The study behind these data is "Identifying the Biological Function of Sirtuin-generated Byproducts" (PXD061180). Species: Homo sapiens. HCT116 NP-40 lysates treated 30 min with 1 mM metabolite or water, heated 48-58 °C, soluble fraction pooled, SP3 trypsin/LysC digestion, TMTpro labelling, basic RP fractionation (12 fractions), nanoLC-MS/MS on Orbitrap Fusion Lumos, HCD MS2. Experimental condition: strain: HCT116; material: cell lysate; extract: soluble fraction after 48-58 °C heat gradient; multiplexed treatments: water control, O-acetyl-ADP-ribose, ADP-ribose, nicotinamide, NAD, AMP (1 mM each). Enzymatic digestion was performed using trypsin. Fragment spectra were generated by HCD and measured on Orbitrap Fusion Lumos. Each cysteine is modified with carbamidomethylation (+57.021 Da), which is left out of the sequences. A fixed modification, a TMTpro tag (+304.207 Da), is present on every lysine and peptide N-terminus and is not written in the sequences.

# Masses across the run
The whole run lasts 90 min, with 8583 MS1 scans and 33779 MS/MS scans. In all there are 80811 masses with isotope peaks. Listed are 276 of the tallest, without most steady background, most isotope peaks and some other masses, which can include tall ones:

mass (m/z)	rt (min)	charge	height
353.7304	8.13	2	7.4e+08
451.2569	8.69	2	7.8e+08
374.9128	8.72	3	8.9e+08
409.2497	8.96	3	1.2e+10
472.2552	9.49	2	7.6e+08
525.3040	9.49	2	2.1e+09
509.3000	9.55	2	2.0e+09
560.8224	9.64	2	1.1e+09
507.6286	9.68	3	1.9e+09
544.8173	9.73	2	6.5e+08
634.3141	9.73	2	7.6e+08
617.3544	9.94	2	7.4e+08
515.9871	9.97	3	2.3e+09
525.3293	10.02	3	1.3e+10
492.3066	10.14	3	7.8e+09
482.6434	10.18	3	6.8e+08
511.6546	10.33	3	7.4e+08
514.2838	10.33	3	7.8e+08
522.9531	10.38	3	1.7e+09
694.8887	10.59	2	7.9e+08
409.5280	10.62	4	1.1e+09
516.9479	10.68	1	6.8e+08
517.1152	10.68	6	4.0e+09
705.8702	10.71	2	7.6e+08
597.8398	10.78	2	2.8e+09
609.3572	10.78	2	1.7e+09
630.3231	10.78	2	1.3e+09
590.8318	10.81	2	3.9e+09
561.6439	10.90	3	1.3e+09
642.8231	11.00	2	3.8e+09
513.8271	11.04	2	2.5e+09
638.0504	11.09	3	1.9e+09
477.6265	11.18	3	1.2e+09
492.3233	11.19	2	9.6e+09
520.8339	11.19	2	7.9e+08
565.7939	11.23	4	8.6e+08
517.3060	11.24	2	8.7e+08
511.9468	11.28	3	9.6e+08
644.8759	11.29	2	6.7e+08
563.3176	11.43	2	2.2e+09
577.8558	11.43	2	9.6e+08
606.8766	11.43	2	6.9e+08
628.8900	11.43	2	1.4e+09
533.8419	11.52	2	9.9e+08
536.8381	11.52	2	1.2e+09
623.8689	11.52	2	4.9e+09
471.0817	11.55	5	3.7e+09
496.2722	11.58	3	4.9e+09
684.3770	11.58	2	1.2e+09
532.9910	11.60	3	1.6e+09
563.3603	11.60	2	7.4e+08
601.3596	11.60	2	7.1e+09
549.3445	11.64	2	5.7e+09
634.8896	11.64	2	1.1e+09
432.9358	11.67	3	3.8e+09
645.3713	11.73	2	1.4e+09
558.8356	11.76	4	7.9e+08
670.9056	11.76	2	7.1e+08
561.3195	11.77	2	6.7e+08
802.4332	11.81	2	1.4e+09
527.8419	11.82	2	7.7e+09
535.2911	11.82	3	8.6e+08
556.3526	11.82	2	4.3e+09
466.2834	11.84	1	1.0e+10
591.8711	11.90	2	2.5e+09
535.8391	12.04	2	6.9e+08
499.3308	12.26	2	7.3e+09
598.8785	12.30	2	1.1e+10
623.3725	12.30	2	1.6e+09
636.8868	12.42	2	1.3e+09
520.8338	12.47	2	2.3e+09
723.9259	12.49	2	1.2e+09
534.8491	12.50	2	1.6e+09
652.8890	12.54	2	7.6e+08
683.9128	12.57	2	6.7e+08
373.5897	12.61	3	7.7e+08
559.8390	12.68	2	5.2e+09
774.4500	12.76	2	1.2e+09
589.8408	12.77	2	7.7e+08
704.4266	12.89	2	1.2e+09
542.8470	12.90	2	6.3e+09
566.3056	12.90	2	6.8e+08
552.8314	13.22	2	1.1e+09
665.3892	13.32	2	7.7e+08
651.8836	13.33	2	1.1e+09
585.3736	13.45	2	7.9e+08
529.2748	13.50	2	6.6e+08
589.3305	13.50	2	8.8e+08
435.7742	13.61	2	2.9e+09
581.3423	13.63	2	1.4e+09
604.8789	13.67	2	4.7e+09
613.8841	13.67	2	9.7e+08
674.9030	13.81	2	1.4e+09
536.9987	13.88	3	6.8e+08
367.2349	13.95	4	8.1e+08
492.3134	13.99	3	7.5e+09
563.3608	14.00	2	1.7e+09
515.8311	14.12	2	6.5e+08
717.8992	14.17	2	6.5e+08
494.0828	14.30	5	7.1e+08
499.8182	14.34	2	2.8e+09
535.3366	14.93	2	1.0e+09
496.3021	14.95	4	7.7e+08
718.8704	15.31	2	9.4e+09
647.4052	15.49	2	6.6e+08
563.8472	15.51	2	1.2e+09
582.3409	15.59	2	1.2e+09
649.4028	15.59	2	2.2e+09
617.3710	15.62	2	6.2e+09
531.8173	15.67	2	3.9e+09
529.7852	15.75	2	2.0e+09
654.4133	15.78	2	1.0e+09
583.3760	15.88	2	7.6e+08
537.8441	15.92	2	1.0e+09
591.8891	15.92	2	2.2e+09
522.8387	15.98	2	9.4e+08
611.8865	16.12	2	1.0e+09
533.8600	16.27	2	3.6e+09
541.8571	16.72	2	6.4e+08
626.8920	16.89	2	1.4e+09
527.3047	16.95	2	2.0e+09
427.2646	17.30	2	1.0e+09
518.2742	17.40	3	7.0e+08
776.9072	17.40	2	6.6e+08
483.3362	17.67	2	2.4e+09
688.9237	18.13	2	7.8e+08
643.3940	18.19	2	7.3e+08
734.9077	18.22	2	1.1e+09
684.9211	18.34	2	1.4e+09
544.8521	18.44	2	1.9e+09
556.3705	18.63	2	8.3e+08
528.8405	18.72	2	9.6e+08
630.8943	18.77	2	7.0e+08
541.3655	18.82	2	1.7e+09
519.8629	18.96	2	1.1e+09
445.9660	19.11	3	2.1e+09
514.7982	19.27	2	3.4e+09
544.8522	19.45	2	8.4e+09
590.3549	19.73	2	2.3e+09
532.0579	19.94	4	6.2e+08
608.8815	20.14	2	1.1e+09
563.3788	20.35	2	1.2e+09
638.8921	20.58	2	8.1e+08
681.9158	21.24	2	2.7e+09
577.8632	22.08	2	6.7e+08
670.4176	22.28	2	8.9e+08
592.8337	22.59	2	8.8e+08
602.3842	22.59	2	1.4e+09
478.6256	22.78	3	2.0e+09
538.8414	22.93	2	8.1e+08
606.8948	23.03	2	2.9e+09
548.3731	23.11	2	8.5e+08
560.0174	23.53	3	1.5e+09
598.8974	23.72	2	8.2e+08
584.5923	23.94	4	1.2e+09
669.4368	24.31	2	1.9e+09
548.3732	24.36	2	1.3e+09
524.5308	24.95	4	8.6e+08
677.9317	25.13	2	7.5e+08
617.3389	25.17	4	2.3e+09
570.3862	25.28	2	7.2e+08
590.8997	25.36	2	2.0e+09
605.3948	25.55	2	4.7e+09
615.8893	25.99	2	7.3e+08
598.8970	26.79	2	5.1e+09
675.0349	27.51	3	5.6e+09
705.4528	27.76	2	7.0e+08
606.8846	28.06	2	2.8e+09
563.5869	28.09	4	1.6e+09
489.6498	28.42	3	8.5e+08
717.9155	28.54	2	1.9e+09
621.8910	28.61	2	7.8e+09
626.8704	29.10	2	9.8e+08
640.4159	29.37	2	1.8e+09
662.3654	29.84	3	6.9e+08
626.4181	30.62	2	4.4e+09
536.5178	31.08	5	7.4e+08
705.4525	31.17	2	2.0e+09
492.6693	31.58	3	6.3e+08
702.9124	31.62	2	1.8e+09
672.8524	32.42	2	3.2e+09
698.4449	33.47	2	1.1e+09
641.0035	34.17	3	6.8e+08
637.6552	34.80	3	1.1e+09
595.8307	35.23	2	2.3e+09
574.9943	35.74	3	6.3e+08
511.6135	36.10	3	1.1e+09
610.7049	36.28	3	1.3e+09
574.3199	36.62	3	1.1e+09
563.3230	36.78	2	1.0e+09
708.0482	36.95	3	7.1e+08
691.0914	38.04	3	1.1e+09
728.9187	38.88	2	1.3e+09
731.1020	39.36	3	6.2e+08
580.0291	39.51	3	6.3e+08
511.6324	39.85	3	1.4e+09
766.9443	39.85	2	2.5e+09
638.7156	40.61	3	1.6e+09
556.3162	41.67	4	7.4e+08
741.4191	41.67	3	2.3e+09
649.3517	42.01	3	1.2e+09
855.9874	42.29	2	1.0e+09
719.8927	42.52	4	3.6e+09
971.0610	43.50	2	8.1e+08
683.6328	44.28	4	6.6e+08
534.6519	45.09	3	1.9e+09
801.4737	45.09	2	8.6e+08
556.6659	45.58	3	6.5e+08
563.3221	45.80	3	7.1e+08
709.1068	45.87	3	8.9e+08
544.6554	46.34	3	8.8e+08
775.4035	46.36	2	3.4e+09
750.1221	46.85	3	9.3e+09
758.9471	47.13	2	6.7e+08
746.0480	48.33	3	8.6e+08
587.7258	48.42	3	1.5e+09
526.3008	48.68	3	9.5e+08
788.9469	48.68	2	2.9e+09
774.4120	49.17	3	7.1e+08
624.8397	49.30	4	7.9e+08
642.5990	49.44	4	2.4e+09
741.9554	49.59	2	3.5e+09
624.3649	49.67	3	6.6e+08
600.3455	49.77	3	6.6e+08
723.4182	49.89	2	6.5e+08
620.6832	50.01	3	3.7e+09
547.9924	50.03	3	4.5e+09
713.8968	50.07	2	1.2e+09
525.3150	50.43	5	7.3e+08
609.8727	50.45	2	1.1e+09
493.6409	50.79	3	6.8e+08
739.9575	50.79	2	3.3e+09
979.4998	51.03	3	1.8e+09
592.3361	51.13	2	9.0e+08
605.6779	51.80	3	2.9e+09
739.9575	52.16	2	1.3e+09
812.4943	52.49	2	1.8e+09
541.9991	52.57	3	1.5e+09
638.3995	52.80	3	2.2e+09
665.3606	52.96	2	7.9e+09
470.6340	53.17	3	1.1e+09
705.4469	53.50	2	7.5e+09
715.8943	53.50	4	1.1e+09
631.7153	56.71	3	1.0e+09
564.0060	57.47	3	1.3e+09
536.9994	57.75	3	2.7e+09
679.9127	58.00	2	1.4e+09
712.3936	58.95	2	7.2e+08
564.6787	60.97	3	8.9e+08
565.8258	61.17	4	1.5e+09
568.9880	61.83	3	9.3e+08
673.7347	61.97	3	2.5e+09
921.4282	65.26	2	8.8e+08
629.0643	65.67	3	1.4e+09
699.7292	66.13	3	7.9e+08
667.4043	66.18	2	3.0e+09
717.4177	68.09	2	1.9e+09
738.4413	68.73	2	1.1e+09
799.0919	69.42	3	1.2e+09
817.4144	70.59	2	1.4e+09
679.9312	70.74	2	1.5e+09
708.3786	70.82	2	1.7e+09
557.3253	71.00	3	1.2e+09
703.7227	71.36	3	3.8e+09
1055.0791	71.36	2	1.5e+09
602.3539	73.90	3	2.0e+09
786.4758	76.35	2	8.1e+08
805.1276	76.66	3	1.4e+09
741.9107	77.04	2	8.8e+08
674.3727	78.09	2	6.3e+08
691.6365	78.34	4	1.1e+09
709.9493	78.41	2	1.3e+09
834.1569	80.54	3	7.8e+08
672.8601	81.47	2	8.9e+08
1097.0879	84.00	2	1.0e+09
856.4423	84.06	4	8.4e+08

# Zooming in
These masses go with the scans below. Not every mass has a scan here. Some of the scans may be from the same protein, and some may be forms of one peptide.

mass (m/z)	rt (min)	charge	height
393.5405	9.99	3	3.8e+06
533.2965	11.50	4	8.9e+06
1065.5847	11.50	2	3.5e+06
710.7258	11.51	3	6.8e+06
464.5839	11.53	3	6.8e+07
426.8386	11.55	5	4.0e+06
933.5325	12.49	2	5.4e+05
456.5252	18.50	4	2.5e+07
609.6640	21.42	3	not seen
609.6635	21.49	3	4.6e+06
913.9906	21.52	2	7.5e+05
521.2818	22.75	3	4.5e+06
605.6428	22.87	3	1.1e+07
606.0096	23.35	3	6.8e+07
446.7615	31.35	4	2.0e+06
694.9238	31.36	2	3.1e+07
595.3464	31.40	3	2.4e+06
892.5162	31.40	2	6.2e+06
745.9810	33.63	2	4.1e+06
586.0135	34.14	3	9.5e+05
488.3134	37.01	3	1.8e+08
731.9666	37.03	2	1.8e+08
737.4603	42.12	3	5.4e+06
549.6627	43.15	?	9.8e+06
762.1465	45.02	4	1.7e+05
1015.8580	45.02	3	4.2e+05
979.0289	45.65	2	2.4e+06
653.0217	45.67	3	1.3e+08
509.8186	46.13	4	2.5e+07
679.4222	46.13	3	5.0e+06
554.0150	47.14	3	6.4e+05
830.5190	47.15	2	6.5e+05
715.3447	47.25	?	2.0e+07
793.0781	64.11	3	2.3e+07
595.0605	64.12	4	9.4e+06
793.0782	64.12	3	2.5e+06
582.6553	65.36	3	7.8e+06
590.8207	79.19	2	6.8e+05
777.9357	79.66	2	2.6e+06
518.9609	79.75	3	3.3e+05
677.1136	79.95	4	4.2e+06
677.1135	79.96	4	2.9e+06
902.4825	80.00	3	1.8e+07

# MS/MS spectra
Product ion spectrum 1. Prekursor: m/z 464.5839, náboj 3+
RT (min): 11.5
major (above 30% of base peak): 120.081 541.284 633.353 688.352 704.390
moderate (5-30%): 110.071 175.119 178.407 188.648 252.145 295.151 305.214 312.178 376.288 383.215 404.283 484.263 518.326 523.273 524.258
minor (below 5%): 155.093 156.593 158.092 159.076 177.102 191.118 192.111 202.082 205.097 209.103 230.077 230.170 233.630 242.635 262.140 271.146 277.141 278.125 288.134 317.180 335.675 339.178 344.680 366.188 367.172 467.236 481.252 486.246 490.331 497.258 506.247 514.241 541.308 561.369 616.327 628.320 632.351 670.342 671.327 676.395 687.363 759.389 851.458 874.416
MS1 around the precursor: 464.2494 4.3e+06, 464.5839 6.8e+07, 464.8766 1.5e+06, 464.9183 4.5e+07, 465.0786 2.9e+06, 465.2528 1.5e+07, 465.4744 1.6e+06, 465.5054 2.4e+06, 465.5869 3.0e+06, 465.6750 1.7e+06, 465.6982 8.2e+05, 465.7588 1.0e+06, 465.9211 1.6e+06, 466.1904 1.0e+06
Candidate sequences:
  VNDAFGTAHR (confidence 0.99)
Protein: Phosphoglycerate kinase 1 (PGK1, P00558) (or a close relative)
Fragment matches: 175.119 [y1], 312.178 [y2], 156.593 [y2²⁺], 383.215 [y3], 192.111 [y3²⁺], 484.263 [y4], 242.635 [y4²⁺], 541.284 [y5], 271.146 [y5²⁺], 688.352 [y6], 344.680 [y6²⁺], 759.389 [y7], 874.416 [y8], 404.283 [b1], 518.326 [b2], 633.353 [b3], 704.390 [b4], 851.458 [b5], 158.092 [y1-NH3], 295.151 [y2-NH3], 366.188 [y3-NH3], 467.236 [y4-NH3], 233.630 [y4-H2O²⁺], 523.273 [y5-H2O], 524.258 [y5-NH3], 262.140 [y5-H2O²⁺], 670.342 [y6-H2O], 671.327 [y6-NH3], 335.675 [y6-H2O²⁺], 616.327 [b3-NH3], 687.363 [b4-NH3], 376.288 [a1], 490.331 [a2], 676.395 [a4], 159.076 [internal GT], 177.102 [internal FG-CO], 202.082 [internal ND-CO], 205.097 [internal FG], 209.103 [internal AH], 230.077 [internal ND], 367.172 [internal GTAH], 110.071 [H immonium], 120.081 [F immonium], 305.214 [tag ion]

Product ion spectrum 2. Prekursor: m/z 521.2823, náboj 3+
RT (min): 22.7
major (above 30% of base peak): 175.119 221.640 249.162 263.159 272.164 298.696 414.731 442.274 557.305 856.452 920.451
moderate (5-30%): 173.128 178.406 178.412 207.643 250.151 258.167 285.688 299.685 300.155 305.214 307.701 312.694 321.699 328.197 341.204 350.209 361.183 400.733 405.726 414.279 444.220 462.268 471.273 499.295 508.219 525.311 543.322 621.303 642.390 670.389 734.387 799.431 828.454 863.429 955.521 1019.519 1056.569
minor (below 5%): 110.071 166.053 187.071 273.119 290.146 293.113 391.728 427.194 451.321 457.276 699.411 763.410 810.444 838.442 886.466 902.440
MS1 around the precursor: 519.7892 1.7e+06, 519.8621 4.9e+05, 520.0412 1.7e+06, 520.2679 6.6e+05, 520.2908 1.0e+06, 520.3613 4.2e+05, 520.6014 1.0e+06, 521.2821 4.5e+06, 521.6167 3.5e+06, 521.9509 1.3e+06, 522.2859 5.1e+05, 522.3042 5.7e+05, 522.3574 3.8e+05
Candidate sequences:
  HTVGELLM(+15.99)ADR (confidence 0.99)
Protein: Sodium-dependent multivitamin transporter (SLC5A6, Q9Y289)
Fragment matches: 175.119 [y1], 290.146 [y2], 361.183 [y3], 508.219 [y4], 621.303 [y5], 734.387 [y6], 863.429 [y7], 920.451 [y8], 1019.519 [y9], 442.274 [b1], 221.640 [b1²⁺], 543.322 [b2], 272.164 [b2²⁺], 642.390 [b3], 321.699 [b3²⁺], 699.411 [b4], 350.209 [b4²⁺], 828.454 [b5], 414.731 [b5²⁺], 471.273 [b6²⁺], 273.119 [y2-NH3], 444.220 [y4-CH4SO], 557.305 [y5-CH4SO], 670.389 [y6-CH4SO], 799.431 [y7-CH4SO], 856.452 [y8-CH4SO], 902.440 [y8-H2O], 955.521 [y9-CH4SO], 1056.569 [y10-CH4SO], 525.311 [b2-H2O], 263.159 [b2-H2O²⁺], 312.694 [b3-H2O²⁺], 341.204 [b4-H2O²⁺], 810.444 [b5-H2O], 405.726 [b5-H2O²⁺], 462.268 [b6-H2O²⁺], 414.279 [a1], 187.071 [internal GE], 300.155 [internal GEL], 110.071 [H immonium], 305.214 [tag ion]

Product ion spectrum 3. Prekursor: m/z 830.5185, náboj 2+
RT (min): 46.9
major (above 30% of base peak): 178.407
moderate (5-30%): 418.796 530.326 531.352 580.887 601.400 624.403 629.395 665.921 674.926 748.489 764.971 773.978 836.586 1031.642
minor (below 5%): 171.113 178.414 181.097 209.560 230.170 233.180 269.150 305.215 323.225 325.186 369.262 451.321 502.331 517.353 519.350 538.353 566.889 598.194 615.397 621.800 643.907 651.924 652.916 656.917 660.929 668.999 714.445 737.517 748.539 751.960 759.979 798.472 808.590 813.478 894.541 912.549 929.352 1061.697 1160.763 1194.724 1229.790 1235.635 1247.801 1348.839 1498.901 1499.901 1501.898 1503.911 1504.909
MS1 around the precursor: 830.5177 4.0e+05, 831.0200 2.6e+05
Candidate sequences:
  PQVPSVPISK (confidence 0.99)
Protein: Ubiquitin carboxyl-terminal hydrolase 19 (USP19, O94966)
Fragment matches: 451.321 [y1], 538.353 [y2], 748.489 [y4], 1031.642 [y7], 530.326 [b2], 629.395 [b3], 813.478 [b5], 912.549 [b6], 894.541 [b6-H2O], 502.331 [a2], 601.400 [a3], 325.186 [internal QVP], 305.215 [tag ion]

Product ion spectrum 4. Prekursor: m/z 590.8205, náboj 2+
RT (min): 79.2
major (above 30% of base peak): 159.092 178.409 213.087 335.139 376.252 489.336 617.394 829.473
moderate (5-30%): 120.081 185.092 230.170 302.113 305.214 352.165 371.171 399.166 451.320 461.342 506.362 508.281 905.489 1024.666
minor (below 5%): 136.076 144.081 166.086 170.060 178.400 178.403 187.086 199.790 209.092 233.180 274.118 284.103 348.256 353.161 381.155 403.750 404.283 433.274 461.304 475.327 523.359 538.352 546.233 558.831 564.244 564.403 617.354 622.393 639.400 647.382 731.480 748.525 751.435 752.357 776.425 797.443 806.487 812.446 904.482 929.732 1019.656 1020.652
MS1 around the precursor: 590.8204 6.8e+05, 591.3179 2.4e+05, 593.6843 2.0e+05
Candidate sequences:
  ALQPDWF (confidence 0.90)
Protein: Queuine tRNA-ribosyltransferase accessory subunit 2 (QTRT2, Q9H974)
Fragment matches: 166.086 [y1], 352.165 [y2], 564.244 [y4], 376.252 [b1], 489.336 [b2], 617.394 [b3], 829.473 [b5], 546.233 [y4-H2O], 812.446 [b5-NH3], 348.256 [a1], 461.342 [a2], 185.092 [internal PD-CO], 213.087 [internal PD], 274.118 [internal DW-CO], 302.113 [internal DW], 399.166 [internal PDW], 120.081 [F immonium], 159.092 [W immonium], 305.214 [tag ion]

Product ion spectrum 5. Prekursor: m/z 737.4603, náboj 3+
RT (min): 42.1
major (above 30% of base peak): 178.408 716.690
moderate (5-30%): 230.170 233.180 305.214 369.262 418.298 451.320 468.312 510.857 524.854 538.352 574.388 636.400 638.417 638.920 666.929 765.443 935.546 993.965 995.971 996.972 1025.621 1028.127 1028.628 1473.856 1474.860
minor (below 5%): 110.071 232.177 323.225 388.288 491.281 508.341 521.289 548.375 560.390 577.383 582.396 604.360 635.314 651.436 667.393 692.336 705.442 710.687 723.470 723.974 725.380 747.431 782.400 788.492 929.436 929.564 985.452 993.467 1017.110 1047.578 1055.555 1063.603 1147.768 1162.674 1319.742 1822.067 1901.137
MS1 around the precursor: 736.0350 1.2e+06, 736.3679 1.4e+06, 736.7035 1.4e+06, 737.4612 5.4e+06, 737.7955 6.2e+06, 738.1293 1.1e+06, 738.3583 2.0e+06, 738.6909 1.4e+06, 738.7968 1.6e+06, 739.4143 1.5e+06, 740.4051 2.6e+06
Candidate sequences:
  KPTLVQGLEGQK (confidence 0.99)
Protein: E3 ubiquitin-protein ligase HERC2 (HERC2, O95714)
Fragment matches: 451.320 [y1], 636.400 [y3], 765.443 [y4], 935.546 [y6], 1063.603 [y7], 1162.674 [y8], 1473.856 [y11], 369.262 [b1²⁺], 468.312 [b3²⁺], 524.854 [b4²⁺], 1147.768 [b5], 574.388 [b5²⁺], 638.417 [b6²⁺], 666.929 [b7²⁺], 723.470 [b8²⁺], 747.431 [y4-H2O], 305.214 [tag ion], 638.920 [b6²⁺ M+1], 723.974 [b8²⁺ M+1], 1474.860 [y11 M+1]

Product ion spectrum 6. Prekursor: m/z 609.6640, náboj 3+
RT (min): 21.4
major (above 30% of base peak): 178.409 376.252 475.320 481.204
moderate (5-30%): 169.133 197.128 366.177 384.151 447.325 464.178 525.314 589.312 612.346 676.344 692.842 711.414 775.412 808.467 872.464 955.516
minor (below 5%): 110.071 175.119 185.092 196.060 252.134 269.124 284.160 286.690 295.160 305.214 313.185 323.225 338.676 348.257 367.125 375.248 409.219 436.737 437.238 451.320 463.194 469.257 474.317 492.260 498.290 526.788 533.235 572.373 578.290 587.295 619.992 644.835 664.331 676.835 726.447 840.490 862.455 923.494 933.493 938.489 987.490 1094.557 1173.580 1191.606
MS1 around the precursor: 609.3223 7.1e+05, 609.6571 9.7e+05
Candidate sequences:
  AVPPGNDPVSPAM(+15.99)VR (confidence 0.99)
Protein: Ubiquitin carboxyl-terminal hydrolase 19 (USP19, O94966)
Fragment matches: 175.119 [y1], 492.260 [y4], 589.312 [y5], 295.160 [y5²⁺], 676.344 [y6], 338.676 [y6²⁺], 775.412 [y7], 872.464 [y8], 436.737 [y8²⁺], 987.490 [y9], 676.835 [y13²⁺], 376.252 [b1], 475.320 [b2], 572.373 [b3], 726.447 [b5], 840.490 [b6], 955.516 [b7], 525.314 [y5-CH4SO], 612.346 [y6-CH4SO], 711.414 [y7-CH4SO], 808.467 [y8-CH4SO], 923.494 [y9-CH4SO], 1094.557 [y11-CH4SO], 1191.606 [y12-CH4SO], 644.835 [y13-CH4SO²⁺], 938.489 [b7-NH3], 348.257 [a1], 447.325 [a2], 169.133 [internal VP-CO], 185.092 [internal SP], 197.128 [internal VP], 252.134 [internal PPG], 269.124 [internal PGN], 284.160 [internal PVS], 366.177 [internal PPGN], 384.151 [internal PGND], 481.204 [internal PPGND], 305.214 [tag ion], 437.238 [y8²⁺ M+1]

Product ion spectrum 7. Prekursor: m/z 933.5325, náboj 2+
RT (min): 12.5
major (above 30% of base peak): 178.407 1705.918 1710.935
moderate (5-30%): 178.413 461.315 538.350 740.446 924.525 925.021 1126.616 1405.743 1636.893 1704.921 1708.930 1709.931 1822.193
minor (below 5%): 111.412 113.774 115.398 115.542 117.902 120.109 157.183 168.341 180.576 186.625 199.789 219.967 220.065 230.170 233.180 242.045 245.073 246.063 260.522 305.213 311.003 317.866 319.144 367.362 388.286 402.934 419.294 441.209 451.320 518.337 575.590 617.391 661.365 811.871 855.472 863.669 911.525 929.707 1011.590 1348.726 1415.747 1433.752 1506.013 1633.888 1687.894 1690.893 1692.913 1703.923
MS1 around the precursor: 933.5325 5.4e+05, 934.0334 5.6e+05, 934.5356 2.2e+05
Candidate sequences:
  RGPPGLEDTTSK (confidence 0.99)
Protein: Ubiquitin carboxyl-terminal hydrolase 19 (USP19, O94966)
Fragment matches: 451.320 [y1], 538.350 [y2], 740.446 [y4], 855.472 [y5], 1348.726 [y10], 1405.743 [y11], 461.315 [b1], 518.337 [b2], 1011.590 [b7], 1126.616 [b8], 1415.747 [b11], 924.525 [precursor-H2O²⁺], 925.021 [precursor-NH3²⁺], 305.213 [tag ion]

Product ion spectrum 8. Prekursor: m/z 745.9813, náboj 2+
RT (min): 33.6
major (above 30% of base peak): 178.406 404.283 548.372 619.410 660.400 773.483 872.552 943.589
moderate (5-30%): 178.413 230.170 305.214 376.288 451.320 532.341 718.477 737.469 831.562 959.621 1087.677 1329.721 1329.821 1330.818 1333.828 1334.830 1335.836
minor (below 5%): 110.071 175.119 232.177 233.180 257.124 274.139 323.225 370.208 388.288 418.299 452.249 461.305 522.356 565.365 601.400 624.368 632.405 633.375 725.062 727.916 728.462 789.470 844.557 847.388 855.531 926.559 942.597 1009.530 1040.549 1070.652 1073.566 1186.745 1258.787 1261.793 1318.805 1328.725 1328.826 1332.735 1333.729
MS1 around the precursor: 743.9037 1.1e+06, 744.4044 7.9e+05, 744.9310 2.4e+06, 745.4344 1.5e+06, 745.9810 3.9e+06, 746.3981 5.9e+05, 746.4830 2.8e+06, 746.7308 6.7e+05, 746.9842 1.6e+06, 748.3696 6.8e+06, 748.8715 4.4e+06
Candidate sequences:
  VQQIVAPK (confidence 0.99)
Protein: Aminopeptidase B (RNPEP, Q9H4A4)
Fragment matches: 451.320 [y1], 548.372 [y2], 619.410 [y3], 718.477 [y4], 831.562 [y5], 959.621 [y6], 1087.677 [y7], 404.283 [b1], 532.341 [b2], 660.400 [b3], 773.483 [b4], 872.552 [b5], 943.589 [b6], 601.400 [y3-H2O], 942.597 [y6-NH3], 1070.652 [y7-NH3], 855.531 [b5-NH3], 926.559 [b6-NH3], 376.288 [a1], 632.405 [a3], 844.557 [a5], 737.469 [precursor-NH3²⁺], 257.124 [internal QQ], 370.208 [internal QQI], 305.214 [tag ion]

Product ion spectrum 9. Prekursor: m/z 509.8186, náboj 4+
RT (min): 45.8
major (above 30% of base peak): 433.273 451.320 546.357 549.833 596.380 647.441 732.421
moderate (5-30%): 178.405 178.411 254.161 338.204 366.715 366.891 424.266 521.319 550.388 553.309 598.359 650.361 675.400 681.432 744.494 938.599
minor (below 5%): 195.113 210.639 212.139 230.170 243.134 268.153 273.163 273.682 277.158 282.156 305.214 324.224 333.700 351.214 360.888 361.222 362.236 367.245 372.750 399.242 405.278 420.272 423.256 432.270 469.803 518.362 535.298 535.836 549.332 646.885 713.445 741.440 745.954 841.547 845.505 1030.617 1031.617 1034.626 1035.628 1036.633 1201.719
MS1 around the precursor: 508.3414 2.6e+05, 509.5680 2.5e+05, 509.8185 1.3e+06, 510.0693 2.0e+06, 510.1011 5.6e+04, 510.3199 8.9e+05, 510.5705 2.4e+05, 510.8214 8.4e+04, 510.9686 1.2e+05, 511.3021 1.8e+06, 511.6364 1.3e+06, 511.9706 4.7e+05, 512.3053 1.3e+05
Candidate sequences:
  GALEGLPRPPPPVK (confidence 0.99)
Protein: Xaa-Arg dipeptidase (PM20D2, Q8IYS1)
Fragment matches: 451.320 [y1], 550.388 [y2], 647.441 [y3], 324.224 [y3²⁺], 744.494 [y4], 372.750 [y4²⁺], 841.547 [y5], 938.599 [y6], 469.803 [y6²⁺], 596.380 [y8²⁺], 681.432 [y10²⁺], 745.954 [y11²⁺], 362.236 [b1], 433.273 [b2], 546.357 [b3], 675.400 [b4], 732.421 [b5], 845.505 [b6], 549.833 [b8²⁺], 598.359 [b9²⁺], 646.885 [b10²⁺], 405.278 [a2], 518.362 [a3], 195.113 [internal PP], 243.134 [internal LE], 254.161 [internal PR], 351.214 [internal PRP], 367.245 [internal LPR], 424.266 [internal GLPR], 305.214 [tag ion]

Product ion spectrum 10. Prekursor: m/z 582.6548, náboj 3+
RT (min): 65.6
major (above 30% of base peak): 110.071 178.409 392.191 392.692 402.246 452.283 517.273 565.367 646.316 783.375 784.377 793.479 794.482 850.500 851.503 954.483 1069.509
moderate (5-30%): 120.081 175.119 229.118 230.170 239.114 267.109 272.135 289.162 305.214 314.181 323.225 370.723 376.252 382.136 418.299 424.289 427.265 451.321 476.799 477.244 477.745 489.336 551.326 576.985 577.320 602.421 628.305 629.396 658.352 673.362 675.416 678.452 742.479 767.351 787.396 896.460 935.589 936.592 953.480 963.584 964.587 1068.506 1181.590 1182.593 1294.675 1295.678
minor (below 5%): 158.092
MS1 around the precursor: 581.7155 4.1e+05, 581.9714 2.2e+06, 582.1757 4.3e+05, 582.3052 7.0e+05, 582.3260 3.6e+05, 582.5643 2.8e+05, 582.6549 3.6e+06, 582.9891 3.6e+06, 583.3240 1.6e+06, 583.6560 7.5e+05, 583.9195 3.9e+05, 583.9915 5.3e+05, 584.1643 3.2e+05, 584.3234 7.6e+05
Candidate sequences:
  FLLDGLHEDLNR (confidence 0.99)
Protein: Ubiquitin carboxyl-terminal hydrolase 19 (USP19, O94966) (or a close relative)
Fragment matches: 175.119 [y1], 289.162 [y2], 402.246 [y3], 517.273 [y4], 646.316 [y5], 783.375 [y6], 392.191 [y6²⁺], 896.460 [y7], 953.480 [y8], 477.244 [y8²⁺], 1068.506 [y9], 1181.590 [y10], 1294.675 [y11], 452.283 [b1], 565.367 [b2], 678.452 [b3], 793.479 [b4], 850.500 [b5], 963.584 [b6], 158.092 [y1-NH3], 272.135 [y2-NH3], 628.305 [y5-H2O], 424.289 [a1], 935.589 [a6], 576.985 [precursor-NH3³⁺], 229.118 [internal LD], 239.114 [internal HE-CO], 267.109 [internal HE], 382.136 [internal HED], 110.071 [H immonium], 120.081 [F immonium], 305.214 [tag ion], 392.692 [y6²⁺ M+1], 577.320 [precursor-NH3³⁺ M+1], 936.592 [a6 M+1]

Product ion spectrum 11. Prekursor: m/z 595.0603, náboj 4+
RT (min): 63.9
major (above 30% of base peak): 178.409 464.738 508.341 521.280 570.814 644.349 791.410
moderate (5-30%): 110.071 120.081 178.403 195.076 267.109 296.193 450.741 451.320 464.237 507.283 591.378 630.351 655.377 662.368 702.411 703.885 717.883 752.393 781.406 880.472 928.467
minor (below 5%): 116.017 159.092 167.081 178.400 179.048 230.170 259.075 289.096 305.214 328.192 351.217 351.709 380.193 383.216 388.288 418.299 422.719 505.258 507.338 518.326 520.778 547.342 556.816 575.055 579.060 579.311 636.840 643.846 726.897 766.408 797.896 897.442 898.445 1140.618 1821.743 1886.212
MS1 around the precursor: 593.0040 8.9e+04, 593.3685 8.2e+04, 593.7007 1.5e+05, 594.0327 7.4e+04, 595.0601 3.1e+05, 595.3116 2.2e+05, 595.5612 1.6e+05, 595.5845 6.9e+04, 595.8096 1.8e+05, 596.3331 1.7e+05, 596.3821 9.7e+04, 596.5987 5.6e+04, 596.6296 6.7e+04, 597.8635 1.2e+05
Candidate sequences:
  LEDEHLVFFCQM(+15.99)GK (confidence 0.99)
Protein: Thiosulfate:glutathione sulfurtransferase (TSTD1, Q8NFU3)
Fragment matches: 451.320 [y1], 508.341 [y2], 655.377 [y3], 328.192 [y3²⁺], 418.299 [b1], 547.342 [b2], 662.368 [b3], 791.410 [b4], 928.467 [b5], 464.738 [b5²⁺], 521.280 [b6²⁺], 1140.618 [b7], 570.814 [b7²⁺], 644.349 [b8²⁺], 717.883 [b9²⁺], 797.896 [b10²⁺], 591.378 [y3-CH4SO], 296.193 [y3-CH4SO²⁺], 766.408 [y4-NH3], 579.060 [precursor-CH4SO⁴⁺], 267.109 [internal EH], 289.096 [internal CQ], 380.193 [internal EHL], 110.071 [H immonium], 120.081 [F immonium], 305.214 [tag ion], 579.311 [precursor-CH4SO⁴⁺ M+1]

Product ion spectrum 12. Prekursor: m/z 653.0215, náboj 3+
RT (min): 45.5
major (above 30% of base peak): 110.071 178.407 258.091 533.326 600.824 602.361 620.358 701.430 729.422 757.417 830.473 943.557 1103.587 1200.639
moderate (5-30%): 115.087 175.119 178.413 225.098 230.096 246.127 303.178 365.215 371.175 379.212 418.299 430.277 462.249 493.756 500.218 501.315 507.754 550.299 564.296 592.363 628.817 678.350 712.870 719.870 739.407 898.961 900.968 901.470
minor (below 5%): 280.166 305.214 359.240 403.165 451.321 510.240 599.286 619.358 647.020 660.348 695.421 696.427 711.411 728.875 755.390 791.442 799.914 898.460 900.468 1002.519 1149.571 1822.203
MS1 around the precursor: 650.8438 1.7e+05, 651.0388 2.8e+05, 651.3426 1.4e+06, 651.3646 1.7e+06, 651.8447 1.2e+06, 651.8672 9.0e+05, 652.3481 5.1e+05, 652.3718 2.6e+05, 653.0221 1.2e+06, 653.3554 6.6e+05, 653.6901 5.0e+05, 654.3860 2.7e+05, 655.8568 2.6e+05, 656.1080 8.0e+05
Candidate sequences:
  LDSHPCLEVTAAALR (confidence 0.99)
Protein: Aminopeptidase B (RNPEP, Q9H4A4)
Fragment matches: 175.119 [y1], 359.240 [y3], 430.277 [y4], 501.315 [y5], 602.361 [y6], 701.430 [y7], 830.473 [y8], 943.557 [y9], 1103.587 [y10], 1200.639 [y11], 600.824 [y11²⁺], 712.870 [y13²⁺], 418.299 [b1], 533.326 [b2], 620.358 [b3], 757.417 [b4], 379.212 [b4²⁺], 507.754 [b6²⁺], 564.296 [b7²⁺], 628.817 [b8²⁺], 678.350 [b9²⁺], 728.875 [b10²⁺], 799.914 [b12²⁺], 660.348 [y12-H2O²⁺], 739.407 [b4-H2O], 719.870 [b10-H2O²⁺], 755.390 [b11-H2O²⁺], 592.363 [a3], 729.422 [a4], 647.020 [precursor-H2O³⁺], 225.098 [internal SH], 230.096 [internal PC-CO], 258.091 [internal PC], 371.175 [internal PCL], 403.165 [internal CLE], 500.218 [internal PCLE], 599.286 [internal PCLEV], 110.071 [H immonium], 305.214 [tag ion]

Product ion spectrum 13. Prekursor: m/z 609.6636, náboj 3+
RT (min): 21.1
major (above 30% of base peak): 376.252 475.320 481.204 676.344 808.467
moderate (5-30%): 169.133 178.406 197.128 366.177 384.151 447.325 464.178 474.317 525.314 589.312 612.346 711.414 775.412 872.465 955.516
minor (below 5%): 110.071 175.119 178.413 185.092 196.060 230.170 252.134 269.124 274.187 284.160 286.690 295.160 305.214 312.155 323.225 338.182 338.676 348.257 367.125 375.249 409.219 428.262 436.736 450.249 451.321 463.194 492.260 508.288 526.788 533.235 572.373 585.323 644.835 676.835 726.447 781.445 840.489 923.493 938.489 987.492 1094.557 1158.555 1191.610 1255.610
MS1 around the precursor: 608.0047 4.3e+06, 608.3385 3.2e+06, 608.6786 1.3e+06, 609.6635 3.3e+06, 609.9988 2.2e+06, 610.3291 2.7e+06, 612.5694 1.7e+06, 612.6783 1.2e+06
The same precursor as scan 6 and at about the same time. The peaks in common include scan 6's y5²⁺, y6, y6²⁺, y7, y8, y8²⁺, y9 and y13²⁺.
Candidate sequences:
  AVPPGNDPVSPAM(+15.99)VR (confidence 0.99)
Protein: Ubiquitin carboxyl-terminal hydrolase 19 (USP19, O94966)
Fragment matches: 175.119 [y1], 274.187 [y2], 492.260 [y4], 589.312 [y5], 295.160 [y5²⁺], 676.344 [y6], 338.676 [y6²⁺], 775.412 [y7], 872.465 [y8], 436.736 [y8²⁺], 987.492 [y9], 1158.555 [y11], 1255.610 [y12], 676.835 [y13²⁺], 376.252 [b1], 475.320 [b2], 572.373 [b3], 726.447 [b5], 840.489 [b6], 955.516 [b7], 428.262 [y4-CH4SO], 525.314 [y5-CH4SO], 612.346 [y6-CH4SO], 711.414 [y7-CH4SO], 808.467 [y8-CH4SO], 923.493 [y9-CH4SO], 1094.557 [y11-CH4SO], 1191.610 [y12-CH4SO], 644.835 [y13-CH4SO²⁺], 938.489 [b7-NH3], 348.257 [a1], 447.325 [a2], 169.133 [internal VP-CO], 185.092 [internal SP], 197.128 [internal VP], 252.134 [internal PPG], 269.124 [internal PGN], 284.160 [internal PVS], 312.155 [internal DPV], 366.177 [internal PPGN], 384.151 [internal PGND], 481.204 [internal PPGND], 305.214 [tag ion]

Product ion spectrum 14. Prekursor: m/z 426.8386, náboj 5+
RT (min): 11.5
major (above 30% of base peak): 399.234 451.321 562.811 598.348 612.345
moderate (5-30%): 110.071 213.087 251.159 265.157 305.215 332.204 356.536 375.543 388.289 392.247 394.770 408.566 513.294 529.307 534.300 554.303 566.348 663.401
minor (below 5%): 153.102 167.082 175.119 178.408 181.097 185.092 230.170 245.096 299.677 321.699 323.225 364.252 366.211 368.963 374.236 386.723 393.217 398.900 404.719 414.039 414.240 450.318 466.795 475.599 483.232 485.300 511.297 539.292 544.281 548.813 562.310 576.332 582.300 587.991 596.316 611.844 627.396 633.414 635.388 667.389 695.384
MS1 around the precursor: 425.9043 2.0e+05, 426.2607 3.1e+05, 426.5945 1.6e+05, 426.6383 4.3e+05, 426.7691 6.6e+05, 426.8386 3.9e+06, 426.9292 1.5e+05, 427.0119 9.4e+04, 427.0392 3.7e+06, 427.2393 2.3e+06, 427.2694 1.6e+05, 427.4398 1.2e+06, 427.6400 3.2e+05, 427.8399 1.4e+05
Candidate sequences:
  SHLGRPDGVPM(+15.99)PDK (confidence 0.95)
Protein: Phosphoglycerate kinase 1 (PGK1, P00558) (or a close relative)
Fragment matches: 451.321 [y1], 566.348 [y2], 663.401 [y3], 332.204 [y3²⁺], 392.247 [b1], 529.307 [b2], 265.157 [b2²⁺], 321.699 [b3²⁺], 534.300 [b7²⁺], 356.536 [b7³⁺], 562.811 [b8²⁺], 375.543 [b8³⁺], 612.345 [b9²⁺], 408.566 [b9³⁺], 511.297 [b2-H2O], 554.303 [b8-NH3²⁺], 364.252 [a1], 414.039 [precursor-CH4SO⁵⁺], 185.092 [internal PD-CO], 213.087 [internal PD], 245.096 [internal PM(+15.99)], 110.071 [H immonium], 305.215 [tag ion], 414.240 [precursor-CH4SO⁵⁺ M+1]

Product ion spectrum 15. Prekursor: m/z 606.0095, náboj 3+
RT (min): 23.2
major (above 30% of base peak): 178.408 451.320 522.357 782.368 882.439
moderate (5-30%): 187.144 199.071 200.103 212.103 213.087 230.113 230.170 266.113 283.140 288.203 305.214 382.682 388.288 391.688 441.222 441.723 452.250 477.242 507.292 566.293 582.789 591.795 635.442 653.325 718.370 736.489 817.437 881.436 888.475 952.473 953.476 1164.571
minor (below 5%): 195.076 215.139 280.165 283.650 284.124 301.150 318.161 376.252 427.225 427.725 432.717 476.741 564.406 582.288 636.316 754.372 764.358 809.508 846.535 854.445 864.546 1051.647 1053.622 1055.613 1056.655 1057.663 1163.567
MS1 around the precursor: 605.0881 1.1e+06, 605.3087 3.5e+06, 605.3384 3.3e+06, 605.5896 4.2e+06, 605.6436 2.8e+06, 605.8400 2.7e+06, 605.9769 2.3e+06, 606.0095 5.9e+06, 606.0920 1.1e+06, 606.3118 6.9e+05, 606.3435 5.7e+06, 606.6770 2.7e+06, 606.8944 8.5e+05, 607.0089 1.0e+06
Candidate sequences:
  M(+15.99)GGSEVAQTLAK (confidence 0.99)
Protein: Aminopeptidase B (RNPEP, Q9H4A4)
Fragment matches: 451.320 [y1], 522.357 [y2], 635.442 [y3], 736.489 [y4], 864.546 [y5], 452.250 [b1], 566.293 [b3], 653.325 [b4], 782.368 [b5], 881.436 [b6], 952.473 [b7], 846.535 [y5-H2O], 718.370 [b5-CH4SO], 764.358 [b5-H2O], 817.437 [b6-CH4SO], 888.475 [b7-CH4SO], 1163.567 [b9-H2O], 754.372 [a5], 187.144 [internal TL-CO], 200.103 [internal AQ], 212.103 [internal QT-H2O], 215.139 [internal TL], 230.113 [internal QT], 283.140 [internal AQT-H2O], 301.150 [internal AQT], 305.214 [tag ion], 882.439 [b6 M+1]

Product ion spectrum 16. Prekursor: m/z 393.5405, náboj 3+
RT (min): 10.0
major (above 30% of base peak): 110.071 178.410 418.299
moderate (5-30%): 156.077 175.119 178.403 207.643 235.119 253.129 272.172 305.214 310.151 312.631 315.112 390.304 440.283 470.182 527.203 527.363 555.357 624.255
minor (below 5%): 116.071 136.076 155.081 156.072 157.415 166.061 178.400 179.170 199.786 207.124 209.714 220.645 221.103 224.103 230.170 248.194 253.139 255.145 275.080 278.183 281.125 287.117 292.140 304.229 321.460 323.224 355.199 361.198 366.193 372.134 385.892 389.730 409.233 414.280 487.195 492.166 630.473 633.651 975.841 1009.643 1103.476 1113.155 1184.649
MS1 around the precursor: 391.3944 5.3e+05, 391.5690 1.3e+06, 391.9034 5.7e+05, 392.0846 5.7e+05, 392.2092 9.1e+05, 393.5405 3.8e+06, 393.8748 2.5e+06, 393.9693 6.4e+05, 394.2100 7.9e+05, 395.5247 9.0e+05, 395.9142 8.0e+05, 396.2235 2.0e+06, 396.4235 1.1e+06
Candidate sequences:
  LHPGCGPH (confidence 0.99)
Protein: Ubiquitin carboxyl-terminal hydrolase 19 (USP19, O94966)
Fragment matches: 156.077 [y1], 253.129 [y2], 310.151 [y3], 470.182 [y4], 527.203 [y5], 624.255 [y6], 312.631 [y6²⁺], 418.299 [b1], 555.357 [b2], 278.183 [b2²⁺], 235.119 [y2-H2O], 292.140 [y3-H2O], 390.304 [a1], 527.363 [a2], 155.081 [internal PG], 275.080 [internal GCG], 315.112 [internal PGC], 372.134 [internal PGCG], 110.071 [H immonium], 305.214 [tag ion]

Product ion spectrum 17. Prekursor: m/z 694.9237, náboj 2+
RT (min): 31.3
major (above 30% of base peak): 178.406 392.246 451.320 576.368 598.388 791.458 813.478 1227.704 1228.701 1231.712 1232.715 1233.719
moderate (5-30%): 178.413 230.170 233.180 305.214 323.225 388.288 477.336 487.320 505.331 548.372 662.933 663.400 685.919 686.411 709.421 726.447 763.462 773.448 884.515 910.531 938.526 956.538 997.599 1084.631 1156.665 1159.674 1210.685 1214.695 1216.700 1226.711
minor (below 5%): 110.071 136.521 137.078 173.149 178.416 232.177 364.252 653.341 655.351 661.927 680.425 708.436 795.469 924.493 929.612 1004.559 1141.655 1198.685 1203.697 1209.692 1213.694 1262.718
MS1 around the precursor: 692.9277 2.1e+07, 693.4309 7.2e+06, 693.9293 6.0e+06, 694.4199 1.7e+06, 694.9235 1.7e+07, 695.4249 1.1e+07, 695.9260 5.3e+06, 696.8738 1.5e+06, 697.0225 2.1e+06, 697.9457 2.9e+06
Candidate sequences:
  SLASQFK (confidence 0.99)
Protein: Developmentally-regulated GTP-binding protein 2 (DRG2, P55039)
Fragment matches: 451.320 [y1], 598.388 [y2], 726.447 [y3], 813.478 [y4], 884.515 [y5], 997.599 [y6], 392.246 [b1], 505.331 [b2], 576.368 [b3], 663.400 [b4], 791.458 [b5], 938.526 [b6], 708.436 [y3-H2O], 709.421 [y3-NH3], 795.469 [y4-H2O], 487.320 [b2-H2O], 773.448 [b5-H2O], 364.252 [a1], 477.336 [a2], 548.372 [a3], 763.462 [a5], 910.531 [a6], 685.919 [precursor-H2O²⁺], 686.411 [precursor-NH3²⁺], 305.214 [tag ion]

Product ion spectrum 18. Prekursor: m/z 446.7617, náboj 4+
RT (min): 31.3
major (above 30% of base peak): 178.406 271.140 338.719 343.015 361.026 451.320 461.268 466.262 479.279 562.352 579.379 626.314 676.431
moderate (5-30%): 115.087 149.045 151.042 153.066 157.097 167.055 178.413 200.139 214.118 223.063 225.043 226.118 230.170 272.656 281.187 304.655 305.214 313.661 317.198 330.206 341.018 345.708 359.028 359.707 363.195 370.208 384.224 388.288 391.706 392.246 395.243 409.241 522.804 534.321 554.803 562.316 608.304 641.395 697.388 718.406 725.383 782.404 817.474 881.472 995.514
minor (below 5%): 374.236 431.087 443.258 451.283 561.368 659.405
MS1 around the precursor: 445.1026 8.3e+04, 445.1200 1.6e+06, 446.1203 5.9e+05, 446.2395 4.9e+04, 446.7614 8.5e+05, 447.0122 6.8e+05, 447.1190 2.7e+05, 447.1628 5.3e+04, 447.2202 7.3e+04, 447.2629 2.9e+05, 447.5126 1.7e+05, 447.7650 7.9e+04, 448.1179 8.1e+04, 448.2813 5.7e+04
Candidate sequences:
  SSM(+15.99)VGVNLPQK (confidence 0.99)
Protein: Phosphoglycerate kinase 1 (PGK1, P00558)
Fragment matches: 451.320 [y1], 579.379 [y2], 676.431 [y3], 338.719 [y3²⁺], 392.246 [b1], 479.279 [b2], 626.314 [b3], 725.383 [b4], 782.404 [b5], 881.472 [b6], 995.514 [b7], 561.368 [y2-H2O], 562.352 [y2-NH3], 659.405 [y3-NH3], 330.206 [y3-NH3²⁺], 461.268 [b2-H2O], 562.316 [b3-CH4SO], 608.304 [b3-H2O], 718.406 [b5-CH4SO], 817.474 [b6-CH4SO], 451.283 [a2], 697.388 [a4], 157.097 [internal VG], 214.118 [internal VN], 226.118 [internal PQ], 271.140 [internal GVN], 370.208 [internal VGVN], 384.224 [internal GVNL], 305.214 [tag ion]

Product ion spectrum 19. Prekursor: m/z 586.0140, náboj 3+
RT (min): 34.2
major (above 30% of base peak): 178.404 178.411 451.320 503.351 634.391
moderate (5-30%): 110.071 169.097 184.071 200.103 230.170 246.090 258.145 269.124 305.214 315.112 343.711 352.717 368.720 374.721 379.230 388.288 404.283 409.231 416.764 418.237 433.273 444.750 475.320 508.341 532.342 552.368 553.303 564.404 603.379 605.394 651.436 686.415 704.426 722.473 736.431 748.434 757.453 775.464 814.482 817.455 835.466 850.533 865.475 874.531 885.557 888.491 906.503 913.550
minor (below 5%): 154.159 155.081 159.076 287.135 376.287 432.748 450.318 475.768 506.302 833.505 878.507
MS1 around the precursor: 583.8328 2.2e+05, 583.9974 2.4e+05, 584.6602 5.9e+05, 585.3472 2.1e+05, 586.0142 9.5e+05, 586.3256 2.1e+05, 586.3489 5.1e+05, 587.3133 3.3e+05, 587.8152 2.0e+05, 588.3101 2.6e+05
Candidate sequences:
  VVMNSAQASIK (confidence 0.99)
Protein: Endosome-associated-trafficking regulator 1 (ENTR1, Q96C92)
Fragment matches: 451.320 [y1], 564.404 [y2], 651.436 [y3], 722.473 [y4], 850.533 [y5], 404.283 [b1], 503.351 [b2], 634.391 [b3], 748.434 [b4], 835.466 [b5], 906.503 [b6], 833.505 [y5-NH3], 416.764 [y5-H2O²⁺], 817.455 [b5-H2O], 888.491 [b6-H2O], 376.287 [a1], 878.507 [a6], 159.076 [internal SA], 200.103 [internal AQ], 246.090 [internal MN], 269.124 [internal SAQ-H2O], 287.135 [internal SAQ], 305.214 [tag ion]

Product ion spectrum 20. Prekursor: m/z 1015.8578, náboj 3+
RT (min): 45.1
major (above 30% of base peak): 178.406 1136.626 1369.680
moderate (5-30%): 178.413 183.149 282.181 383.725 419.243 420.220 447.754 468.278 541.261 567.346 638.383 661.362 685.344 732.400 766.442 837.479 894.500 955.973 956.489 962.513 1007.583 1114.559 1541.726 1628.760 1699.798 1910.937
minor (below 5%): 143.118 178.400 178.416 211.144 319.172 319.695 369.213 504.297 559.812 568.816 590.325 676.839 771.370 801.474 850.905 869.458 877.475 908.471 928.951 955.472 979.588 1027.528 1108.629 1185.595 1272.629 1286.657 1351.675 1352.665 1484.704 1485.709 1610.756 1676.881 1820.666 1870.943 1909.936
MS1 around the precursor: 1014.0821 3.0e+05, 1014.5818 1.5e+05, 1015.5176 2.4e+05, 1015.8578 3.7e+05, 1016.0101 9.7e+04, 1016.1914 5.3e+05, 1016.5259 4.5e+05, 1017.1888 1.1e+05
Candidate sequences:
  YVAQAGLEPLASGDPSASASHAAGITGSR (confidence 0.99)
Protein: Ubiquitin carboxyl-terminal hydrolase 19 (USP19, O94966)
Fragment matches: 319.172 [y3], 420.220 [y4], 590.325 [y6], 661.362 [y7], 732.400 [y8], 869.458 [y9], 956.489 [y10], 1027.528 [y11], 1114.559 [y12], 1185.595 [y13], 1272.629 [y14], 1369.680 [y15], 685.344 [y15²⁺], 1484.704 [y16], 1541.726 [y17], 771.370 [y17²⁺], 1628.760 [y18], 1699.798 [y19], 1909.936 [y21], 955.472 [y21²⁺], 468.278 [b1], 567.346 [b2], 638.383 [b3], 766.442 [b4], 837.479 [b5], 894.500 [b6], 1007.583 [b7], 1136.626 [b8], 1676.881 [b14], 1351.675 [y15-H2O], 1352.665 [y15-NH3], 1610.756 [y18-H2O], 877.475 [b6-NH3], 979.588 [a7], 1108.629 [a8], 183.149 [internal PL-CO], 211.144 [internal PL], 282.181 [internal PLA], 369.213 [internal PLAS], 541.261 [internal PLASGD], 955.973 [y21²⁺ M+1], 1485.709 [y16 M+1], 1910.937 [y21 M+1]

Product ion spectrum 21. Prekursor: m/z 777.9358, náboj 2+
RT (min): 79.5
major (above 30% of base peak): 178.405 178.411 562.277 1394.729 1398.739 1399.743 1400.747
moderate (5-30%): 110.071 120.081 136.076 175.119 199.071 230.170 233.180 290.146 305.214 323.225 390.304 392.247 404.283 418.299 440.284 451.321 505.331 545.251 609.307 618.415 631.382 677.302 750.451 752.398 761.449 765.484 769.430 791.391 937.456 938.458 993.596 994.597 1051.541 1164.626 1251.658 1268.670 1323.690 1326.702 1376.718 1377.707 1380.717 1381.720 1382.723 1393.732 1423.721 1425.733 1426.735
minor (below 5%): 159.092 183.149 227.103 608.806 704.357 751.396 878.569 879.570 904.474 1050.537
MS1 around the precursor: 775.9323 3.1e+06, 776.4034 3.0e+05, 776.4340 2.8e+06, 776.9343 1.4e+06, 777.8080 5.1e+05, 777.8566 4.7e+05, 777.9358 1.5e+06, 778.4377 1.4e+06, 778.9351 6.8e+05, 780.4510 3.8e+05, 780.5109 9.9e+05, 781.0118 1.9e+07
Candidate sequences:
  SLLFLDNCLR (confidence 0.99)
Protein: Queuine tRNA-ribosyltransferase accessory subunit 2 (QTRT2, Q9H974)
Fragment matches: 175.119 [y1], 562.277 [y4], 677.302 [y5], 937.456 [y7], 1050.537 [y8], 392.247 [b1], 505.331 [b2], 618.415 [b3], 765.484 [b4], 878.569 [b5], 993.596 [b6], 545.251 [y4-NH3], 769.430 [precursor-NH3²⁺], 120.081 [F immonium], 305.214 [tag ion], 879.570 [b5 M+1]

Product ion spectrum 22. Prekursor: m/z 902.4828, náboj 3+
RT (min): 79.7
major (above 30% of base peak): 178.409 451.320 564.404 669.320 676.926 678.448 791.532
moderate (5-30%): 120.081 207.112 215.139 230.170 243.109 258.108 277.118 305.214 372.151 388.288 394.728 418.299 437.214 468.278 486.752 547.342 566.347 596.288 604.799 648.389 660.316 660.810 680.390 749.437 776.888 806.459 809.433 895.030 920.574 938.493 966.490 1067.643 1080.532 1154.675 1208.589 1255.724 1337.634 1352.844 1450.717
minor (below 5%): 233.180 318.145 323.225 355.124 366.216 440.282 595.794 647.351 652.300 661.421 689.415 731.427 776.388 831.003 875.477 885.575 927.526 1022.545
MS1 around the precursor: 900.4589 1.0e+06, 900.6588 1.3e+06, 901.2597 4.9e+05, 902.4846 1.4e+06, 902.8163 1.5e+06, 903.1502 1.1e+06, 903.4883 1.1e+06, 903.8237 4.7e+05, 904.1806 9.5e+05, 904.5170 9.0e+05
Candidate sequences:
  IETTGCNQEITSFEINLK (confidence 0.99)
Protein: Queuine tRNA-ribosyltransferase accessory subunit 2 (QTRT2, Q9H974)
Fragment matches: 451.320 [y1], 564.404 [y2], 678.448 [y3], 791.532 [y4], 920.574 [y5], 1067.643 [y6], 1154.675 [y7], 1255.724 [y8], 418.299 [b1], 547.342 [b2], 648.389 [b3], 749.437 [b4], 806.459 [b5], 966.490 [b6], 1080.532 [b7], 1208.589 [b8], 1337.634 [b9], 1450.717 [b10], 661.421 [y3-NH3], 731.427 [b4-H2O], 938.493 [a6], 215.139 [internal IT], 243.109 [internal NQ], 258.108 [internal QE], 277.118 [internal FE], 372.151 [internal NQE], 120.081 [F immonium], 305.214 [tag ion]
Probable co-eluting peptide: YPLEIKPPNQPLAAIDSENVENDK, 4+, precursor 902.50. Ions: 566.347 [y2], 680.390 [y3], 809.433 [y4], 1022.545 [y6], 1352.844 [b6]

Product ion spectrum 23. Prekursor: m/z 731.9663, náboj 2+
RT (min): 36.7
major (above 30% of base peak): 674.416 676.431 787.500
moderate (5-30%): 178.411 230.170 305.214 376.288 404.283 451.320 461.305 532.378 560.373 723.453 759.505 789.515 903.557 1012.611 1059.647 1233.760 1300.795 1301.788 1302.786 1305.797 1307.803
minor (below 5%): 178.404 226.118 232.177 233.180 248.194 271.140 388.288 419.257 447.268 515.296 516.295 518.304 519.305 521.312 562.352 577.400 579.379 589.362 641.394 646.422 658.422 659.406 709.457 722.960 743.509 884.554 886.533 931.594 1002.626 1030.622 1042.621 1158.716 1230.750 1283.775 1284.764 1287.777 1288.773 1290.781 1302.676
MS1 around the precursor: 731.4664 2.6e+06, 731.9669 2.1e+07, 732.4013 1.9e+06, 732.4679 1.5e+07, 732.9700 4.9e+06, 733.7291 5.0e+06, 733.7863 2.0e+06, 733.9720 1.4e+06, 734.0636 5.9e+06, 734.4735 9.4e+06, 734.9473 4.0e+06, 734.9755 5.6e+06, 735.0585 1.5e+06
Relative to scan 18, the neutral mass is about 321.10 Da lighter. Shared peaks include scan 18's y1, y2 and y3. Moved by the same mass: scan 18's b4 to 404.283 (b1 here), b5 to 461.305 (b2 here), b6 to 560.373 (b3 here), b7 to 674.416 (b4 here).
Candidate sequences:
  VGVNLPQK (confidence 0.99)
Protein: Phosphoglycerate kinase 1 (PGK1, P00558)
Fragment matches: 451.320 [y1], 579.379 [y2], 676.431 [y3], 789.515 [y4], 903.557 [y5], 1002.626 [y6], 1059.647 [y7], 404.283 [b1], 461.305 [b2], 560.373 [b3], 674.416 [b4], 787.500 [b5], 884.554 [b6], 1012.611 [b7], 562.352 [y2-NH3], 658.422 [y3-H2O], 659.406 [y3-NH3], 886.533 [y5-NH3], 1042.621 [y7-NH3], 376.288 [a1], 532.378 [a3], 646.422 [a4], 759.505 [a5], 722.960 [precursor-H2O²⁺], 723.453 [precursor-NH3²⁺], 226.118 [internal PQ], 271.140 [internal GVN], 305.214 [tag ion]

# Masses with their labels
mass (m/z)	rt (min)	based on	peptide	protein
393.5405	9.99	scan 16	LHPGCGPH	USP19
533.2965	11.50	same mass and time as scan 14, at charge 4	SHLGRPDGVPM(+15.99)PDK	PGK1 (or a close relative)
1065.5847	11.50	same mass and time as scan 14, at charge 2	SHLGRPDGVPM(+15.99)PDK	PGK1 (or a close relative)
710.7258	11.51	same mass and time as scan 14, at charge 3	SHLGRPDGVPM(+15.99)PDK	PGK1 (or a close relative)
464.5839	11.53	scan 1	VNDAFGTAHR	PGK1 (or a close relative)
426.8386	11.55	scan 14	SHLGRPDGVPM(+15.99)PDK	PGK1 (or a close relative)
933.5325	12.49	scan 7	RGPPGLEDTTSK	USP19
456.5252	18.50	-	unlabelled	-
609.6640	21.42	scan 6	AVPPGNDPVSPAM(+15.99)VR	USP19
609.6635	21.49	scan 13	AVPPGNDPVSPAM(+15.99)VR	USP19
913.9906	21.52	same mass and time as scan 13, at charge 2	AVPPGNDPVSPAM(+15.99)VR	USP19
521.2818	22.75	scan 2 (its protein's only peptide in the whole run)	HTVGELLM(+15.99)ADR	SLC5A6 (rests on one peptide)
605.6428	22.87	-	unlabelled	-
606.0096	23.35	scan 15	M(+15.99)GGSEVAQTLAK	RNPEP
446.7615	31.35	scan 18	SSM(+15.99)VGVNLPQK	PGK1
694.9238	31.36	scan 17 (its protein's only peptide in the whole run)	SLASQFK	DRG2 (rests on one peptide)
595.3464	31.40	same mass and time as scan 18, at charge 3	SSM(+15.99)VGVNLPQK	PGK1
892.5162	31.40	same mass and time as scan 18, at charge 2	SSM(+15.99)VGVNLPQK	PGK1
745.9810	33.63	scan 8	VQQIVAPK	RNPEP
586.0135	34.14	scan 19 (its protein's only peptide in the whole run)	VVMNSAQASIK	ENTR1 (rests on one peptide)
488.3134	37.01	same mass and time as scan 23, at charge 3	VGVNLPQK	PGK1
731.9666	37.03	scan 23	VGVNLPQK	PGK1
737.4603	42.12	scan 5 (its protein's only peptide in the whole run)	KPTLVQGLEGQK	HERC2 (rests on one peptide)
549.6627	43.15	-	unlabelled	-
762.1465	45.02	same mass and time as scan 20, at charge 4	YVAQAGLEPLASGDPSASASHAAGITGSR	USP19
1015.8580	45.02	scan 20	YVAQAGLEPLASGDPSASASHAAGITGSR	USP19
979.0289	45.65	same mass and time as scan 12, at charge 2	LDSHPCLEVTAAALR	RNPEP
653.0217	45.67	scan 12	LDSHPCLEVTAAALR	RNPEP
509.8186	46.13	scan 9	GALEGLPRPPPPVK	PM20D2
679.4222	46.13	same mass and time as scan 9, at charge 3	GALEGLPRPPPPVK	PM20D2
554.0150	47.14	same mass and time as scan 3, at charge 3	PQVPSVPISK	USP19
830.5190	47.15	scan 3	PQVPSVPISK	USP19
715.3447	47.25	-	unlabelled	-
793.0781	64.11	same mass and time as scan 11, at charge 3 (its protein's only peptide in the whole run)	LEDEHLVFFCQM(+15.99)GK	TSTD1 (rests on one peptide)
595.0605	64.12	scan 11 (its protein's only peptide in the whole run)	LEDEHLVFFCQM(+15.99)GK	TSTD1 (rests on one peptide)
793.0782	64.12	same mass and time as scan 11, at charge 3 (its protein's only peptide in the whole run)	LEDEHLVFFCQM(+15.99)GK	TSTD1 (rests on one peptide)
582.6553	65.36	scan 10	FLLDGLHEDLNR	USP19 (or a close relative)
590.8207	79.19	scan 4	ALQPDWF	QTRT2
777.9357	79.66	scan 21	SLLFLDNCLR	QTRT2
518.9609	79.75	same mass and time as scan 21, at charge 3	SLLFLDNCLR	QTRT2
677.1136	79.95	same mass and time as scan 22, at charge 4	IETTGCNQEITSFEINLK	QTRT2
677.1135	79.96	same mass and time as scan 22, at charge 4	IETTGCNQEITSFEINLK	QTRT2
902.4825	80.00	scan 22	IETTGCNQEITSFEINLK	QTRT2

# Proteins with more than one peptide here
- Scans 1, 14, 18 and 23: 4 peptides of Phosphoglycerate kinase 1 (PGK1, P00558). These scans cover residues 62-75, 162-171 and 174-184 of its 417 residues. 2 of the peptides could also come from a close relative.
- Scans 3, 6, 7, 10, 13, 16 and 20: 6 peptides of Ubiquitin carboxyl-terminal hydrolase 19 (USP19, O94966). These scans cover residues 12-23, 47-75, 235-249, 334-341, 595-606 and 781-790 of its 1318 residues. 1 of the peptides could also come from a close relative.
- Scans 4, 21 and 22: 3 peptides of Queuine tRNA-ribosyltransferase accessory subunit 2 (QTRT2, Q9H974). These scans cover residues 135-141, 167-176 and 319-336 of its 415 residues.
- Scans 8, 12 and 15: 3 peptides of Aminopeptidase B (RNPEP, Q9H4A4). These scans cover residues 80-94, 612-623 and 641-648 of its 650 residues.